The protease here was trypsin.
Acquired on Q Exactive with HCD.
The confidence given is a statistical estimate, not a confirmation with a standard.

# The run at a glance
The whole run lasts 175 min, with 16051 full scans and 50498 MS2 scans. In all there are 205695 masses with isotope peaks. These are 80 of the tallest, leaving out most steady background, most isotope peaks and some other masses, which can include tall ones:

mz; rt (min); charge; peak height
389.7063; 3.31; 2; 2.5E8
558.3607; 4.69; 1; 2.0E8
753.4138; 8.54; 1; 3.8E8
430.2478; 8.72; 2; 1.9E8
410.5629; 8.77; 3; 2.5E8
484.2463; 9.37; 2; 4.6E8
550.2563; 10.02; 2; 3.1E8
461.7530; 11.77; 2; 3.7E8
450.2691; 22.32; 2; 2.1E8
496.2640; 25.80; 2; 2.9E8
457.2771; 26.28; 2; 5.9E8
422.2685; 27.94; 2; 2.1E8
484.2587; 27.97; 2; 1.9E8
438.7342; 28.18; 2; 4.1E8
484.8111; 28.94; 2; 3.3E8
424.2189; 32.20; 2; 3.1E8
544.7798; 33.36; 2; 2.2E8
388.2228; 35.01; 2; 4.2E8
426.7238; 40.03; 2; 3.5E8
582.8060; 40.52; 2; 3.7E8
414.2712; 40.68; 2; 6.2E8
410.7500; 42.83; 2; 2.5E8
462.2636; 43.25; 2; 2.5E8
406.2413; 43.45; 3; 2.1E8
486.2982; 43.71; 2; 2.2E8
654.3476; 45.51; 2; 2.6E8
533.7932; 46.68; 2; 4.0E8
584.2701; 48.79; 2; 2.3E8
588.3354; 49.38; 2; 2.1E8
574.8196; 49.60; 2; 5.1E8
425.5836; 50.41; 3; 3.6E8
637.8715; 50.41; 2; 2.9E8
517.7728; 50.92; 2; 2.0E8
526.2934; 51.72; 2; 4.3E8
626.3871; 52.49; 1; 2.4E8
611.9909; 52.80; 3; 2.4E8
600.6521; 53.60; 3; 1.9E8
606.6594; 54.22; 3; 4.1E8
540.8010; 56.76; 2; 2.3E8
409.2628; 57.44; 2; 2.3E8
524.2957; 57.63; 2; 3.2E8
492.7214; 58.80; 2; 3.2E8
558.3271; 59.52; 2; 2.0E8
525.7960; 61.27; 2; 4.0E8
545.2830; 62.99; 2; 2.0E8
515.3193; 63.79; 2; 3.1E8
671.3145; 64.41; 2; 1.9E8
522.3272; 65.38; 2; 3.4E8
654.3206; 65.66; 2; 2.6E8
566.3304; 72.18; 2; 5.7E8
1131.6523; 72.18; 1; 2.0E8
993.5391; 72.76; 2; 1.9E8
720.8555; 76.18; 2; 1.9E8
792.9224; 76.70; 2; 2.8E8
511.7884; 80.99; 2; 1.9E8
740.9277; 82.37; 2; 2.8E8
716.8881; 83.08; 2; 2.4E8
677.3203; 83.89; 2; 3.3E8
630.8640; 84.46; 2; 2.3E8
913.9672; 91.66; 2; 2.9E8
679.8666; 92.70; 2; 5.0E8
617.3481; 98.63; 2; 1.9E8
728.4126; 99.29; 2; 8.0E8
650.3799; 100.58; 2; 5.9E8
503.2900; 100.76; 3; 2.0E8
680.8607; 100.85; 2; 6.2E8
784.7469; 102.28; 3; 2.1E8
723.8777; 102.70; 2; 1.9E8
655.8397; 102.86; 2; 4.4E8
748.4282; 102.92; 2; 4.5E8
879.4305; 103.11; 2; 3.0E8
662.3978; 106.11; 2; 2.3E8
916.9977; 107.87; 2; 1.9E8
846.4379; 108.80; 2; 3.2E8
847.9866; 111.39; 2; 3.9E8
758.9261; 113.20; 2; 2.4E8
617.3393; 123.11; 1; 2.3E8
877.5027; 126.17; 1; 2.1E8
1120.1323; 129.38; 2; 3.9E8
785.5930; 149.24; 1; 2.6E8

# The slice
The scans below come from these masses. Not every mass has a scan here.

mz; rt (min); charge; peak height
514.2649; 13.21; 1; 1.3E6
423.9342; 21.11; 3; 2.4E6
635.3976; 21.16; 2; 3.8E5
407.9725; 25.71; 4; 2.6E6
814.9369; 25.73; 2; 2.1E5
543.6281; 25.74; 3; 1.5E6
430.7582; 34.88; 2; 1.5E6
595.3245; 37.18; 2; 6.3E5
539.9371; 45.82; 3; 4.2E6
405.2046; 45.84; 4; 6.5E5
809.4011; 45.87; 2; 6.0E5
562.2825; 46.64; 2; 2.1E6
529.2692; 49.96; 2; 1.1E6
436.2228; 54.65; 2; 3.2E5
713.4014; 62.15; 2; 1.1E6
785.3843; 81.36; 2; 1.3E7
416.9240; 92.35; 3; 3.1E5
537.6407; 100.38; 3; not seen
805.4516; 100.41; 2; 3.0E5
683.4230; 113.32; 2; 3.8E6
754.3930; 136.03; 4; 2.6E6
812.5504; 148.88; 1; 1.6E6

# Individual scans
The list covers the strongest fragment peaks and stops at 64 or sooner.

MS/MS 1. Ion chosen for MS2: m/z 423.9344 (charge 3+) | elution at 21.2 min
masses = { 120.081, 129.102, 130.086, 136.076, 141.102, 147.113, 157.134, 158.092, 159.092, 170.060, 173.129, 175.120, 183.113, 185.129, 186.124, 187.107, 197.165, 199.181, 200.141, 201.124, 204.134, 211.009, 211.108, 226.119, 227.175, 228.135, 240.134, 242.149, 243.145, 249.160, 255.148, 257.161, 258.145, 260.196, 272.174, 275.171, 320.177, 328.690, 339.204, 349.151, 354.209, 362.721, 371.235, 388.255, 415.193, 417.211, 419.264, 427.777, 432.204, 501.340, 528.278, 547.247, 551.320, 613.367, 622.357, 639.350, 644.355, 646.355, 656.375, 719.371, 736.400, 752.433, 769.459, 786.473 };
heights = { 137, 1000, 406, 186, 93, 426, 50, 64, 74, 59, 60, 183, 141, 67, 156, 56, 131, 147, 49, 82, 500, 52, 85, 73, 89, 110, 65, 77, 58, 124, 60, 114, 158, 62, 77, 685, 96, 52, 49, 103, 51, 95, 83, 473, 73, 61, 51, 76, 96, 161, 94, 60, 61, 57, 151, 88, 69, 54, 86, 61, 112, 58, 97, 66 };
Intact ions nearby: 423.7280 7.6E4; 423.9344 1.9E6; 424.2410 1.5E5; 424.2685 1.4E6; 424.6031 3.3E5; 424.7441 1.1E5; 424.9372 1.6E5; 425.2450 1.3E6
Plausible peptides:
- KINKGDIIIAGK - 0.98
Ion assignments: 129.102 -> y1-H2O+ | 275.171 -> y3+ | 204.134 -> y2+ | 388.255 -> y4+ | 147.113 -> y1+ | 130.086 -> y1-NH3+ | 501.340 -> y5+ | 258.145 -> y3-NH3+ | 186.124 -> y2-H2O+ | 199.181 -> internal II-CO | 257.161 -> y3-H2O+ | 228.135 -> internal IN | 769.459 -> b7+ | 320.177 -> b6-NH3++ | 227.175 -> internal II | 639.350 -> b6-NH3+ | 656.375 -> b6+ | 242.149 -> internal IAG | 415.193 -> internal NKGD | 185.129 -> internal IA | 786.473 -> y8+ | 243.145 -> internal NK | 752.433 -> b7-NH3+ | 187.107 -> y2-NH3+ | 328.690 -> b6++ | 157.134 -> internal IA-CO | 200.141 -> internal IN-CO | 339.204 -> b3-NH3+

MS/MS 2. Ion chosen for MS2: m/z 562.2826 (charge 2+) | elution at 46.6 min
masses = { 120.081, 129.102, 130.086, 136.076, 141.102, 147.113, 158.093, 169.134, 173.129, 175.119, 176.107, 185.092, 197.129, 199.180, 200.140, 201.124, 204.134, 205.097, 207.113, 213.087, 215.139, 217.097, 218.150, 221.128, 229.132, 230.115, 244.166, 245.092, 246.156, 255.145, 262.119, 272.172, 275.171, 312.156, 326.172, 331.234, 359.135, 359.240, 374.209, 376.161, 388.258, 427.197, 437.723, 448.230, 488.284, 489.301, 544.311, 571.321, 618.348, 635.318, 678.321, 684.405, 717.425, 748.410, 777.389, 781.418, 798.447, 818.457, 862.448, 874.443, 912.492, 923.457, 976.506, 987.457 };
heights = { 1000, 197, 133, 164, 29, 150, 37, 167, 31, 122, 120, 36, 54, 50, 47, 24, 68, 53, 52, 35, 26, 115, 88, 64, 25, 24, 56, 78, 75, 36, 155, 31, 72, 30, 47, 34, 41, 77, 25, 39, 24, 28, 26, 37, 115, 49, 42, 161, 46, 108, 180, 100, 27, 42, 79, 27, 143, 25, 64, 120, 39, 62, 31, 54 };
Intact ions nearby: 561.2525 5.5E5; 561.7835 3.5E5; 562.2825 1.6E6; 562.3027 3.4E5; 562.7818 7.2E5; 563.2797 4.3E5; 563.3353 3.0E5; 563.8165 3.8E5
Plausible peptides:
- FNNLM(ox)EIAR - 0.99
Ion assignments: 120.081 -> immonium F | 571.321 -> y5-CH4SO+ | 262.119 -> b2+ | 798.447 -> y7-CH4SO+ | 175.119 -> y1+ | 488.284 -> y4+ | 635.318 -> y5+ | 684.405 -> y6-CH4SO+ | 245.092 -> b2-NH3+ | 359.240 -> y3+ | 246.156 -> y2+ | 862.448 -> y7+ | 748.410 -> y6+ | 359.135 -> b3-NH3+ | 912.492 -> y8-CH4SO+ | 376.161 -> b3+ | 158.093 -> y1-NH3+ | 229.132 -> y2-NH3+

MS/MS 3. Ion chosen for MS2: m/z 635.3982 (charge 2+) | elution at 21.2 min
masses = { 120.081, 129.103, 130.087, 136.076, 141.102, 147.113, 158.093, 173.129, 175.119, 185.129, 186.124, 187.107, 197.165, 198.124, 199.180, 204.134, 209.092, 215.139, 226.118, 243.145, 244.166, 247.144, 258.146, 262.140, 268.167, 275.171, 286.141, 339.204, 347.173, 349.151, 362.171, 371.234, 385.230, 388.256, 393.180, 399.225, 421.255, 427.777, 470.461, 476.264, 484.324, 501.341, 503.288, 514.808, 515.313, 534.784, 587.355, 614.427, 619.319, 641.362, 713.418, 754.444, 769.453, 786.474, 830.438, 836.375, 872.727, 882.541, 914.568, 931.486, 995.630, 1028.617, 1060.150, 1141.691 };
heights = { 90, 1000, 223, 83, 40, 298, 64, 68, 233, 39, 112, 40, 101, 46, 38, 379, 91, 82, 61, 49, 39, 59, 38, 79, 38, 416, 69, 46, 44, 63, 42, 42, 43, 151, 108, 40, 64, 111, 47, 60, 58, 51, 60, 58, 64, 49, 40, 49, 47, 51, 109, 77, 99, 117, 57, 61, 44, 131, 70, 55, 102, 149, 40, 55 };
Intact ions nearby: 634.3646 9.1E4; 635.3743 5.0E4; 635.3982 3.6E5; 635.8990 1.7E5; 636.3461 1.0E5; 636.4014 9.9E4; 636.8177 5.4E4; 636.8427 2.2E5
The same neutral mass as scan 1, in a different charge state and at about the same time. The peaks in common include that scan's b7+, y1+, y2+, y3+, y4+, y5+ and y8+.
Plausible peptides:
- KINKGDIIIAGK - 0.99
Ion assignments: 129.103 -> y1-H2O+ | 275.171 -> y3+ | 204.134 -> y2+ | 147.113 -> y1+ | 130.087 -> y1-NH3+ | 388.256 -> y4+ | 1028.617 -> y10+ | 882.541 -> b8+ | 786.474 -> y8+ | 186.124 -> y2-H2O+ | 995.630 -> b9+ | 769.453 -> b7+ | 914.568 -> y9+ | 286.141 -> internal GDI | 515.313 -> y10++ isotope | 514.808 -> y10++ | 484.324 -> b4+ | 1141.691 -> y11+ | 501.341 -> y5+ | 243.145 -> internal NK | 614.427 -> y6+ | 339.204 -> b3-NH3+ | 385.230 -> b7++ | 371.234 -> y4-NH3+ | 399.225 -> internal GDII | 187.107 -> y2-NH3+ | 185.129 -> internal IA | 258.146 -> y3-NH3+

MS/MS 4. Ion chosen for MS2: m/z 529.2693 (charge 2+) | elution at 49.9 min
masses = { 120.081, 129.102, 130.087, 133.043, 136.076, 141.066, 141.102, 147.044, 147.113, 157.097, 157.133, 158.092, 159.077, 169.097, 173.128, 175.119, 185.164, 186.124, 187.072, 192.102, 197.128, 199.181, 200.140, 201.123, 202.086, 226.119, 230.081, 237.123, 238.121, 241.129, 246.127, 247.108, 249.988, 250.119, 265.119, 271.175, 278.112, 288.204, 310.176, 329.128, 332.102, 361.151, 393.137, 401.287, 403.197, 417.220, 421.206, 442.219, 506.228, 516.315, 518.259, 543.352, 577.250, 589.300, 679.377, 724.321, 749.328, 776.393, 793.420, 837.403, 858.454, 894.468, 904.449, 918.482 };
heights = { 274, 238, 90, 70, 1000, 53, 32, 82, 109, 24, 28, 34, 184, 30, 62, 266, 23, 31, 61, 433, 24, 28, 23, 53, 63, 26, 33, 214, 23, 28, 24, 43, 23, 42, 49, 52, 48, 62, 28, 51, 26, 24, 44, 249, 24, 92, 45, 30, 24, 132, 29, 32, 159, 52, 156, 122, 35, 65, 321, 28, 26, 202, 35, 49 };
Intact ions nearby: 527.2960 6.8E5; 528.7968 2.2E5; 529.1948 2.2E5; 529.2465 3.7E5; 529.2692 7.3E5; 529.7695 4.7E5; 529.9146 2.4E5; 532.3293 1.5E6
Plausible peptides:
- YTNYDIIR - 0.99
Ion assignments: 136.076 -> immonium Y | 793.420 -> y6+ | 175.119 -> y1+ | 401.287 -> y3+ | 237.123 -> a2+ | 894.468 -> y7+ | 679.377 -> y5+ | 516.315 -> y4+ | 776.393 -> y6-NH3+ | 288.204 -> y2+ | 271.175 -> y2-NH3+ | 265.119 -> b2+ | 278.112 -> internal NY | 393.137 -> internal NYD | 247.108 -> b2-H2O+ | 250.119 -> internal NY-CO | 158.092 -> y1-NH3+ | 361.151 -> b3-H2O+ | 506.228 -> internal NYDI

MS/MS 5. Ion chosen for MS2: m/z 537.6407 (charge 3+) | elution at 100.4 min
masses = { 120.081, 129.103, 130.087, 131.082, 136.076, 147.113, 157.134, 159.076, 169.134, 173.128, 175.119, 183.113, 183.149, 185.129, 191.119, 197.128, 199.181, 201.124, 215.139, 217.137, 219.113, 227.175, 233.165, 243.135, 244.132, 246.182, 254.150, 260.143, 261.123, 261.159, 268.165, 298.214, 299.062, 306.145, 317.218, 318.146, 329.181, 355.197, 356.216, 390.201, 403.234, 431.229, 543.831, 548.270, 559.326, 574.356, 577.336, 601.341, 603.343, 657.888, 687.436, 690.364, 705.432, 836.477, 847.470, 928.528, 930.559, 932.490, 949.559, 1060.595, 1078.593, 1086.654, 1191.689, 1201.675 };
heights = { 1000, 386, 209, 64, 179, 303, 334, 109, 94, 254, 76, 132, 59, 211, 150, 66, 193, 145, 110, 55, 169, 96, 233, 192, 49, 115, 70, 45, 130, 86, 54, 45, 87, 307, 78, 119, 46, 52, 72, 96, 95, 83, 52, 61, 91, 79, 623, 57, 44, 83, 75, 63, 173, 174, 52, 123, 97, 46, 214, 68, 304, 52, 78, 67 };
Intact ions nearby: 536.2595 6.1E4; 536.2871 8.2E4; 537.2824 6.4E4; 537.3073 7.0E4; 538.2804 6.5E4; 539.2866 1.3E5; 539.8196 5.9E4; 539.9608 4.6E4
Plausible peptides:
- ISAFIEIMKPYGIK picked at isotope +1 - 0.99
Ion assignments: 120.081 -> immonium F | 577.336 -> y5+ | 129.103 -> y1-H2O+ | 306.145 -> internal SAF | 1078.593 -> y9+ | 147.113 -> y1+ | 173.128 -> a2+ | 233.165 -> internal FI-CO | 949.559 -> y8+ | 130.087 -> y1-NH3+ | 243.135 -> internal IE | 136.076 -> immonium Y | 836.477 -> y7+ | 705.432 -> y6+ | 219.113 -> internal AF | 191.119 -> internal AF-CO | 201.124 -> b2+ | 183.113 -> b2-H2O+ | 261.123 -> internal PY | 318.146 -> internal PYG | 215.139 -> internal IE-CO | 159.076 -> internal SA | 390.201 -> internal FIE | 261.159 -> internal FI | 431.229 -> internal PYGI | 1191.689 -> y10+ | 317.218 -> y3+ | 254.150 -> b3-H2O+ | 1060.595 -> y9-H2O+ | 131.082 -> internal SA-CO | 260.143 -> internal MK

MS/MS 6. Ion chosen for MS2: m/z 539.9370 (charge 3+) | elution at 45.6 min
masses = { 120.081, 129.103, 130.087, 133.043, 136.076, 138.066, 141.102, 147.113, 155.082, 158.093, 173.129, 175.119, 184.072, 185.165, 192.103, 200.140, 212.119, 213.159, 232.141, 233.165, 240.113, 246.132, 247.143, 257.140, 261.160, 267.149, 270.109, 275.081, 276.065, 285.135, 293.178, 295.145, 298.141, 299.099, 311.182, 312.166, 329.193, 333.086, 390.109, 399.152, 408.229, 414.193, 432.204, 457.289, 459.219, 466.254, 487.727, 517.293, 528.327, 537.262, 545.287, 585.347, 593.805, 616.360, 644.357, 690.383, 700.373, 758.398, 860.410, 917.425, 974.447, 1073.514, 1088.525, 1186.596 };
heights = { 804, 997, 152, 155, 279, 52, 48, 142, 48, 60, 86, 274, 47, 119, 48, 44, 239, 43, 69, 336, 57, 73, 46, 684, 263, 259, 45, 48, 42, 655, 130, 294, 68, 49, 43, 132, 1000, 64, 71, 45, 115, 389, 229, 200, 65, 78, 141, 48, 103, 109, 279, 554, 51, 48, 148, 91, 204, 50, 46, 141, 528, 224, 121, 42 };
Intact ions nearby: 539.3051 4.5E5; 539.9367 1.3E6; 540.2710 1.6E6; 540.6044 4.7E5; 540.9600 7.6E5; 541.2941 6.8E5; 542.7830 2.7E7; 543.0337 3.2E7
Plausible peptides:
- HFFLVGGC(cam)DGAKPGR - 0.99
Ion assignments: 329.193 -> y3+ | 120.081 -> immonium F | 257.140 -> a2+ | 285.135 -> b2+ | 585.347 -> y6+ | 974.447 -> y10+ | 414.193 -> b3-H2O+ | 233.165 -> internal FL-CO | 295.145 -> internal FF | 545.287 -> b4+ | 175.119 -> y1+ | 261.160 -> internal FL | 267.149 -> internal FF-CO | 432.204 -> b3+ | 1073.514 -> y11+ | 700.373 -> y7+ | 457.289 -> y4+ | 133.043 -> immonium C(cam) | 644.357 -> b5+ | 487.727 -> y10++ | 917.425 -> y9+ | 312.166 -> y3-NH3+ | 293.178 -> y6++ | 185.165 -> internal LV-CO | 408.229 -> internal FFL | 537.262 -> y11++ | 528.327 -> y5+ | 390.109 -> internal GGC(cam)D | 232.141 -> y2+ | 459.219 -> y9++ | 333.086 -> internal GC(cam)D | 158.093 -> y1-NH3+ | 593.805 -> y12++ | 758.398 -> b7+ | 616.360 -> a5+ | 517.293 -> a4+ | 275.081 -> internal GGC(cam) | 155.082 -> internal PG | 860.410 -> y8+ | 200.140 -> internal AK | 311.182 -> y3-H2O+ | 213.159 -> internal LV | 1186.596 -> y12+ | 276.065 -> internal C(cam)D

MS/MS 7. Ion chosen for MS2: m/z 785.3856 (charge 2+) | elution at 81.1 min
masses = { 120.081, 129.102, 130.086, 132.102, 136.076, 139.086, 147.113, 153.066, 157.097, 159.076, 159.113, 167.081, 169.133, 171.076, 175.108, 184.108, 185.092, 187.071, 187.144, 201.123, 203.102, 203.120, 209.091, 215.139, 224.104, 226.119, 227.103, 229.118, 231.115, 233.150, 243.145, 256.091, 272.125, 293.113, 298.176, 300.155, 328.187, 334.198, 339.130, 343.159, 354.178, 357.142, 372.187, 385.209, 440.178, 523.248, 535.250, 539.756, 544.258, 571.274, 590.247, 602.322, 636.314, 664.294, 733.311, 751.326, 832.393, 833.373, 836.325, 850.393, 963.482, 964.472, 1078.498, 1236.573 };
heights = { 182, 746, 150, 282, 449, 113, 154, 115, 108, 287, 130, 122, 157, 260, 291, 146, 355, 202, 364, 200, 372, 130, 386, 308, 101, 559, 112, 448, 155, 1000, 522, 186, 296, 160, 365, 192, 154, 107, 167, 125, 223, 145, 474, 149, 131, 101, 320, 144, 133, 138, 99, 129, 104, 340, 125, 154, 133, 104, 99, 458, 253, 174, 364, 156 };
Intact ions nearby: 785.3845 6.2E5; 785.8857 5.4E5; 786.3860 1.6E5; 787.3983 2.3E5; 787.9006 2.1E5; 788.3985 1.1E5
Plausible peptides:
- NKEYESVLDASTTI - 0.99
Ion assignments: 233.150 -> y2+ | 226.119 -> b2-NH3+ | 243.145 -> b2+ | 372.187 -> b3+ | 850.393 -> b7+ | 136.076 -> immonium Y | 229.118 -> internal LD | 203.102 -> internal TT | 1078.498 -> b9+ | 185.092 -> internal TT-H2O | 664.294 -> b5+ | 535.250 -> b4+ | 215.139 -> y2-H2O+ | 175.108 -> internal TT-CO | 159.076 -> internal AS | 132.102 -> y1+ | 963.482 -> b8+ | 354.178 -> b3-H2O+ | 187.071 -> internal DA | 201.123 -> internal LD-CO | 300.155 -> internal LDA | 293.113 -> internal EY | 1236.573 -> b11+ | 328.187 -> internal VLD | 751.326 -> b6+ | 539.756 -> b9++ | 733.311 -> b6-H2O+ | 334.198 -> y3+ | 833.373 -> b7-NH3+

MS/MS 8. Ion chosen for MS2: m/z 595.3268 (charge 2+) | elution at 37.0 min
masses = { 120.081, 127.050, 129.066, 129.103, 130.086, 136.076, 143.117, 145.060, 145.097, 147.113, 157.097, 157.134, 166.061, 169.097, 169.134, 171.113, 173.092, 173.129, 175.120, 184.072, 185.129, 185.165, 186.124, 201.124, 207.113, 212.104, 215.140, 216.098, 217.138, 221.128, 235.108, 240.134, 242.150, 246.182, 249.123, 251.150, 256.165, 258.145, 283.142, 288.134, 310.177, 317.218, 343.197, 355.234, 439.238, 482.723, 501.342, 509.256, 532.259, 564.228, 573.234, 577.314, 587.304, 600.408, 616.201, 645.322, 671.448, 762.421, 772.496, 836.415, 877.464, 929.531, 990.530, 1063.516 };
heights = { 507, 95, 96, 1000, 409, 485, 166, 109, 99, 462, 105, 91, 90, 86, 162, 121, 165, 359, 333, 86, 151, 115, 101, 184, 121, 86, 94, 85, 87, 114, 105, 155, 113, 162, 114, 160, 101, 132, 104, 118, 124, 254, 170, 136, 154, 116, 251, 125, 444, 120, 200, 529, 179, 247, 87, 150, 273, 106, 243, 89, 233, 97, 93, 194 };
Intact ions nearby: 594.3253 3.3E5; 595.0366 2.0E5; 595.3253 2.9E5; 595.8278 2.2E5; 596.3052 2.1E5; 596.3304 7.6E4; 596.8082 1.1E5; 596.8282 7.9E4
Plausible peptides:
- GGSDTTAVAIAVK - 0.95
Ion assignments: 129.103 -> y1-H2O+ | 147.113 -> y1+ | 130.086 -> y1-NH3+ | 671.448 -> y7+ | 317.218 -> y3+ | 501.342 -> y5+ | 600.408 -> y6+ | 772.496 -> y8+ | 246.182 -> y2+ | 184.072 -> b3-H2O+

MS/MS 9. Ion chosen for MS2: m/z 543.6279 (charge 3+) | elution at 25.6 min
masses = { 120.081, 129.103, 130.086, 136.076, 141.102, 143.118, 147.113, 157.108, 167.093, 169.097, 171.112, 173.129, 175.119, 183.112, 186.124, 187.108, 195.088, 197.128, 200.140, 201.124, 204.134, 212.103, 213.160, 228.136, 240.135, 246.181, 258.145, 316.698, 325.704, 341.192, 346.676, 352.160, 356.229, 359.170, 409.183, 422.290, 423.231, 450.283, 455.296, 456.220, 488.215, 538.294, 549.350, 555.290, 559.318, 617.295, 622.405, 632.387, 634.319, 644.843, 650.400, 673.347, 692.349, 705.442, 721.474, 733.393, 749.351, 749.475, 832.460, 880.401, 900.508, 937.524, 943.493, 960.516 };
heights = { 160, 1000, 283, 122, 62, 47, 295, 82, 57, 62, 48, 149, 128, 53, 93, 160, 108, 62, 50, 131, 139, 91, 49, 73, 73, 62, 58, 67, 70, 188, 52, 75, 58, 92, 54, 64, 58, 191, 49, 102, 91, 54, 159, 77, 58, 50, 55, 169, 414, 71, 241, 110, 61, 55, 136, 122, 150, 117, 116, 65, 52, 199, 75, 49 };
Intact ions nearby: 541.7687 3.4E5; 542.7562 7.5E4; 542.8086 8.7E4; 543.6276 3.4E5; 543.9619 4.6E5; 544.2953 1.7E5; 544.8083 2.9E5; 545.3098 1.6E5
Plausible peptides:
- RPPVVTVMGHVDHGK - 0.99
Ion assignments: 129.103 -> y1-H2O+ | 147.113 -> y1+ | 130.086 -> y1-NH3+ | 650.400 -> b6+ | 937.524 -> b9+ | 450.283 -> b4+ | 341.192 -> y3+ | 632.387 -> b6-H2O+ | 187.108 -> y2-NH3+ | 549.350 -> b5+ | 204.134 -> y2+ | 721.474 -> a7+ | 749.475 -> b7+ | 456.220 -> y4+ | 186.124 -> y2-H2O+ | 555.290 -> y5+ | 352.160 -> internal HVD | 644.843 -> b12++ | 325.704 -> b6++ | 316.698 -> b6-H2O++ | 880.401 -> y8+ | 422.290 -> a4+ | 692.349 -> y6+ | 622.405 -> a6+ | 409.183 -> internal GHVD | 346.676 -> y6++

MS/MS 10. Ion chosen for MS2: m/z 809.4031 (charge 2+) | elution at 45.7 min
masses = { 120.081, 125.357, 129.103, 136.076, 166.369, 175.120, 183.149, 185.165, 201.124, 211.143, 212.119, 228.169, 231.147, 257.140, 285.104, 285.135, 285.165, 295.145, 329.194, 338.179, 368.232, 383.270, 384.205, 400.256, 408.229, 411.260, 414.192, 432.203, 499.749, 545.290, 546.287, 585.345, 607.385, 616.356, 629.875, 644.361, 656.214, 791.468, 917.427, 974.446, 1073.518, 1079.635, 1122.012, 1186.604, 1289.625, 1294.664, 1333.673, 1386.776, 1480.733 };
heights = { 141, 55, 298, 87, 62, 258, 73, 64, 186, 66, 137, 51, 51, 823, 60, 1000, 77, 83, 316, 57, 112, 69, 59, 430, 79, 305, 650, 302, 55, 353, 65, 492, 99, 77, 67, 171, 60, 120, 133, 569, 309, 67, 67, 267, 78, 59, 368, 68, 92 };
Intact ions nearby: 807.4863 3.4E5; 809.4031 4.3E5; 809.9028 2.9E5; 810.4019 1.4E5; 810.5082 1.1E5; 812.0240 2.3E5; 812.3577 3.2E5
Same neutral mass as scan 6, at another charge and at about the same time. Recurring here: scan 6's b5+, y1+, y3+, y6+, y9+, y10+, y11+ and y12+.
Plausible peptides:
- HFFLVGGC(cam)DGAKPGR - 0.99
Ion assignments: 285.135 -> b2+ | 257.140 -> a2+ | 414.192 -> b3-H2O+ | 974.446 -> y10+ | 585.345 -> y6+ | 1333.673 -> y13+ | 545.290 -> b4+ | 329.194 -> y3+ | 1073.518 -> y11+ | 432.203 -> b3+ | 1186.604 -> y12+ | 175.120 -> y1+ | 644.361 -> b5+ | 120.081 -> immonium F | 917.427 -> y9+ | 1480.733 -> y14+ | 295.145 -> internal FF | 408.229 -> internal FFL | 1289.625 -> b12+

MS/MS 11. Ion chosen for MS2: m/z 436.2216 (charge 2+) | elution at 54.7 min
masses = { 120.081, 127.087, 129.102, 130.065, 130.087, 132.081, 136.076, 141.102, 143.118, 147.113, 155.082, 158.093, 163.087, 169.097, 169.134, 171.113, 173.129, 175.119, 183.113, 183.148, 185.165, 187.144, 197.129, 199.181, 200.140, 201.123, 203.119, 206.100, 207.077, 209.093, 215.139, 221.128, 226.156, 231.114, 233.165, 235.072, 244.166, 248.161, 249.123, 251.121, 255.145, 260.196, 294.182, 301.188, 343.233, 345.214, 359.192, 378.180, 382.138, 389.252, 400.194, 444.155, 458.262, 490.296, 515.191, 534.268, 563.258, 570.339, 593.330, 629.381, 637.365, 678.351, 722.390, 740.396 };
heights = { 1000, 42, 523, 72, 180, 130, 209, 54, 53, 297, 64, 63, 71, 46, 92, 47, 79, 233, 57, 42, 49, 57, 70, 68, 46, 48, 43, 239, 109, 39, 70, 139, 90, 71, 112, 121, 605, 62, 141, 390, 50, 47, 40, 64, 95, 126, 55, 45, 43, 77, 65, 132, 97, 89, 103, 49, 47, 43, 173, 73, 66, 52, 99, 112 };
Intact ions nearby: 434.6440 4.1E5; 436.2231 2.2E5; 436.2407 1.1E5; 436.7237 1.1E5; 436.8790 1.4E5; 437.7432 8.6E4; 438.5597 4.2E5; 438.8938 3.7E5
Plausible peptides:
- MFTFTPK - 0.98
Ion assignments: 120.081 -> immonium F | 244.166 -> y2+ | 129.102 -> y1-H2O+ | 251.121 -> a2+ | 147.113 -> y1+ | 130.087 -> y1-NH3+ | 593.330 -> y5+ | 345.214 -> y3+ | 740.396 -> y6+ | 722.390 -> y6-H2O+ | 226.156 -> y2-H2O+

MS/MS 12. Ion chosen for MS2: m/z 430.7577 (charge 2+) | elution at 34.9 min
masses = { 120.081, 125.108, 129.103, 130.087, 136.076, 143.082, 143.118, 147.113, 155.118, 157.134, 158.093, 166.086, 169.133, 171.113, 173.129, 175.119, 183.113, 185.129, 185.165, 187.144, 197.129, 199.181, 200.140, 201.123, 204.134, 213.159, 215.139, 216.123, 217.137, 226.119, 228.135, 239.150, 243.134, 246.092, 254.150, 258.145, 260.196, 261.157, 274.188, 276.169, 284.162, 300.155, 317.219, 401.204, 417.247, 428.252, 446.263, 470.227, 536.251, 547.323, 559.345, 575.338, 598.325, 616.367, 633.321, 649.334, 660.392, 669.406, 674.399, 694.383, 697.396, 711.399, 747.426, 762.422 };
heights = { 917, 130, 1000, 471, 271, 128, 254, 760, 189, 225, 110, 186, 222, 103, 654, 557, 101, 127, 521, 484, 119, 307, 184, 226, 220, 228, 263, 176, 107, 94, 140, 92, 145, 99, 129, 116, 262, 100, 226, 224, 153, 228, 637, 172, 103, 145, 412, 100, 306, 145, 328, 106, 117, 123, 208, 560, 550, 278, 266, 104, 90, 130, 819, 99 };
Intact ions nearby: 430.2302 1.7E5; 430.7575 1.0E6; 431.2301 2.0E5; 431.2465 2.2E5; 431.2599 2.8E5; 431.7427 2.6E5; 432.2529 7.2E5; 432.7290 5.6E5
Plausible peptides:
- LSTLEGIK - 0.99
Ion assignments: 129.103 -> y1-H2O+ | 747.426 -> y7+ | 147.113 -> y1+ | 173.129 -> a2+ | 317.219 -> y3+ | 660.392 -> y6+ | 130.087 -> y1-NH3+ | 446.263 -> y4+ | 559.345 -> y5+ | 260.196 -> y2+ | 300.155 -> internal LEG | 201.123 -> b2+ | 401.204 -> internal TLEG | 284.162 -> b3-H2O+ | 428.252 -> y4-H2O+ | 183.113 -> b2-H2O+

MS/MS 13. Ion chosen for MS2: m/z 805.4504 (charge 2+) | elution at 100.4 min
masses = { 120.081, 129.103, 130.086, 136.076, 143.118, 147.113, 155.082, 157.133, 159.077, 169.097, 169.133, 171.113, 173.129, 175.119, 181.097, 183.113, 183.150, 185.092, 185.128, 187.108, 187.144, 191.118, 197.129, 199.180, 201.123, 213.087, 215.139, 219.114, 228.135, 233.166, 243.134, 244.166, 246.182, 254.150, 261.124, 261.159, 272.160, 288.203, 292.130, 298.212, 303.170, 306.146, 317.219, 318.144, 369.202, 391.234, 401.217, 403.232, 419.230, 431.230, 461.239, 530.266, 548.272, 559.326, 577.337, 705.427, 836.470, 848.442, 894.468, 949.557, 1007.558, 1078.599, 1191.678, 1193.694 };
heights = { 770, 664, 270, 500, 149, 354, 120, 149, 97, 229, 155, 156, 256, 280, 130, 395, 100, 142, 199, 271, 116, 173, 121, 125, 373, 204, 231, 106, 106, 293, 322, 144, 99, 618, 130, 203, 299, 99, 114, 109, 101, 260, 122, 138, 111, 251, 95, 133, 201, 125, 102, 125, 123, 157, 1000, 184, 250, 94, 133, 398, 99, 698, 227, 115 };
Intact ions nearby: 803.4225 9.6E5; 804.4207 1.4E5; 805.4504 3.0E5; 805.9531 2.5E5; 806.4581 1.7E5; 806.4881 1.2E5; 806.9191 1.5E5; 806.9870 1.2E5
Plausible peptides:
- ISAFIEIMKPYGIK - 0.90
Ion assignments: 577.337 -> y5+ | 120.081 -> immonium F | 1078.599 -> y9+ | 129.103 -> y1-H2O+ | 254.150 -> b3-H2O+ | 136.076 -> immonium Y | 949.557 -> y8+ | 183.113 -> b2-H2O+ | 201.123 -> b2+ | 147.113 -> y1+ | 243.134 -> internal IE | 272.160 -> b3+ | 233.166 -> internal FI-CO | 130.086 -> y1-NH3+ | 306.146 -> internal SAF | 173.129 -> a2+ | 391.234 -> a4+ | 836.470 -> y7+ | 215.139 -> internal IE-CO | 1191.678 -> y10+ | 261.159 -> internal FI | 419.230 -> b4+ | 705.427 -> y6+ | 191.118 -> internal AF-CO | 171.113 -> internal GI | 143.118 -> internal GI-CO | 244.166 -> a3+ | 318.144 -> internal PYG | 261.124 -> internal PY | 431.230 -> internal PYGI | 317.219 -> y3+ | 219.114 -> internal AF | 461.239 -> internal AFIE | 159.077 -> internal SA | 401.217 -> b4-H2O+

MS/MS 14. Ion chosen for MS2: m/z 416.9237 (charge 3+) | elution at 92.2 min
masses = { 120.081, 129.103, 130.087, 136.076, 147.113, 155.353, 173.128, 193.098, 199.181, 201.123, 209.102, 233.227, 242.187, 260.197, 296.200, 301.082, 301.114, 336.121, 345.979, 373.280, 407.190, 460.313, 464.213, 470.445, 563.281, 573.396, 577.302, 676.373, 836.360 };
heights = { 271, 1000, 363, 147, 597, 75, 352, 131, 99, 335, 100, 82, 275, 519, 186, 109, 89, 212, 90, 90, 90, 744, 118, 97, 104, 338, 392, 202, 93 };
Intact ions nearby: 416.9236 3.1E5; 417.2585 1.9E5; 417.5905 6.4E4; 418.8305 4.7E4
Plausible peptides:
- LKGYDVLSLIK - 0.99
Ion assignments: 129.103 -> y1-H2O+ | 460.313 -> y4+ | 147.113 -> y1+ | 260.197 -> y2+ | 577.302 -> b5+ | 130.087 -> y1-NH3+ | 173.128 -> internal LS-CO | 573.396 -> y5+ | 201.123 -> internal LS | 242.187 -> b2+ | 336.121 -> internal GYD | 676.373 -> b6+ | 136.076 -> immonium Y | 464.213 -> internal KGYD | 373.280 -> y3+

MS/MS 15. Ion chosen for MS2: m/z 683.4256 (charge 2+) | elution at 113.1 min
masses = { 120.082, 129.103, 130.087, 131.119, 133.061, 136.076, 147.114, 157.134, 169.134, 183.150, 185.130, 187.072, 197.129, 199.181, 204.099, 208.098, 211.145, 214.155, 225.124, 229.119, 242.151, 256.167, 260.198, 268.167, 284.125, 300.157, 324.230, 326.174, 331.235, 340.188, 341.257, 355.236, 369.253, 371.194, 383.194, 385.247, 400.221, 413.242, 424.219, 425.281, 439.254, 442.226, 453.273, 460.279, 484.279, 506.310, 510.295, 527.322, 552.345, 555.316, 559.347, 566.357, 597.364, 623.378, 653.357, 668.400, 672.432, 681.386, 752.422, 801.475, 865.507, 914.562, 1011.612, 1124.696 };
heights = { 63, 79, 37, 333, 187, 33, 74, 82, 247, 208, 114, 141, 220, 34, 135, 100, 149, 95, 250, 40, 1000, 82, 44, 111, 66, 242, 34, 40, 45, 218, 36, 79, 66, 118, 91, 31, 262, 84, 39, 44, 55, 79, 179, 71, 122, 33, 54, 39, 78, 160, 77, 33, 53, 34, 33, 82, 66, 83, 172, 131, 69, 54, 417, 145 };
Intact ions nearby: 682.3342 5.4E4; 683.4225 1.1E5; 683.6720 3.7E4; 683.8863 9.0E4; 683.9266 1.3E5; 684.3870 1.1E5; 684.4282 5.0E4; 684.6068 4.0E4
Plausible peptides:
- LQLPIEIVEAIK - 0.90
Ion assignments: 242.151 -> b2+ | 1011.612 -> y9+ | 225.124 -> b2-NH3+ | 300.157 -> internal VEA | 340.188 -> internal PIE | 453.273 -> internal LPIE | 1124.696 -> y10+ | 801.475 -> y7+ | 214.155 -> a2+ | 413.242 -> internal IVEA | 681.386 -> internal PIEIVE | 355.236 -> b3+ | 129.103 -> y1-H2O+ | 552.345 -> internal PIEIV | 559.347 -> y5+ | 147.114 -> y1+ | 460.279 -> y4+ | 672.432 -> y6+ | 914.562 -> y8+ | 331.235 -> y3+ | 260.198 -> y2+ | 130.087 -> y1-NH3+ | 324.230 -> internal LPI | 506.310 -> y9++

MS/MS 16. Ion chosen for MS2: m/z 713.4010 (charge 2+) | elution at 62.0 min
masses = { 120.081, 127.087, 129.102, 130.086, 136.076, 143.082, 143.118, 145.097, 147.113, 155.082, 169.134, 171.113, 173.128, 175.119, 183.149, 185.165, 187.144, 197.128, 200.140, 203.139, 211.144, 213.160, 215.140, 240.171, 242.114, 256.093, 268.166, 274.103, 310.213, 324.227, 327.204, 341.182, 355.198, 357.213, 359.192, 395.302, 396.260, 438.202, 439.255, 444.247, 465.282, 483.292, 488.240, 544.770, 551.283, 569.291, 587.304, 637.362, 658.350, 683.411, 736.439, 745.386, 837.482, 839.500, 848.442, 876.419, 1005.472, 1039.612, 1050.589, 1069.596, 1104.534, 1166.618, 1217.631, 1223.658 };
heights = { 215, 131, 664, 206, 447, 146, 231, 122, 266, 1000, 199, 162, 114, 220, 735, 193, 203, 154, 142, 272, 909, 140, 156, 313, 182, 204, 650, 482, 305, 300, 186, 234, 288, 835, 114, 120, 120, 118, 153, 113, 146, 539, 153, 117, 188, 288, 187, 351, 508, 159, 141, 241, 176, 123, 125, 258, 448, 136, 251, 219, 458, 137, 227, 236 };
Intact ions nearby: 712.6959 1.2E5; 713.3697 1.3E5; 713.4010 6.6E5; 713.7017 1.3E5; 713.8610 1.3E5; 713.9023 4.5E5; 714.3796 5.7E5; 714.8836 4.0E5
Plausible peptides:
- GDTITVKPVASPGIA - 0.99
Ion assignments: 357.213 -> y4+ | 274.103 -> b3+ | 569.291 -> b6-H2O+ | 203.139 -> y2+ | 1223.658 -> b13+ | 1069.596 -> b11+ | 256.093 -> b3-H2O+ | 587.304 -> b6+ | 488.240 -> b5+ | 1039.612 -> y11+ | 839.500 -> y9+ | 444.247 -> y5+

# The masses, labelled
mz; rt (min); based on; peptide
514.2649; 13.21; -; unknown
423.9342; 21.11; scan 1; KINKGDIIIAGK
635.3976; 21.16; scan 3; KINKGDIIIAGK
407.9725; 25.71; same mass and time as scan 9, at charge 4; RPPVVTVMGHVDHGK
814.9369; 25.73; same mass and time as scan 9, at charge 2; RPPVVTVMGHVDHGK
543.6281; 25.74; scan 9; RPPVVTVMGHVDHGK
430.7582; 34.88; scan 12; LSTLEGIK
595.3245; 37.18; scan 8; GGSDTTAVAIAVK
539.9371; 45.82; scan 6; HFFLVGGC(cam)DGAKPGR
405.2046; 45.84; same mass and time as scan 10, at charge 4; HFFLVGGC(cam)DGAKPGR
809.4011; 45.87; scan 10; HFFLVGGC(cam)DGAKPGR
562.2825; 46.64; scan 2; FNNLM(ox)EIAR
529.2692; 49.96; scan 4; YTNYDIIR
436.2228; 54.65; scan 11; MFTFTPK
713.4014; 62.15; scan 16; GDTITVKPVASPGIA
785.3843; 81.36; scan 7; NKEYESVLDASTTI
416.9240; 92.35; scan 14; LKGYDVLSLIK
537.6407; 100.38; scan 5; ISAFIEIMKPYGIK picked at isotope +1
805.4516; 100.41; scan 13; ISAFIEIMKPYGIK
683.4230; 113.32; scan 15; LQLPIEIVEAIK
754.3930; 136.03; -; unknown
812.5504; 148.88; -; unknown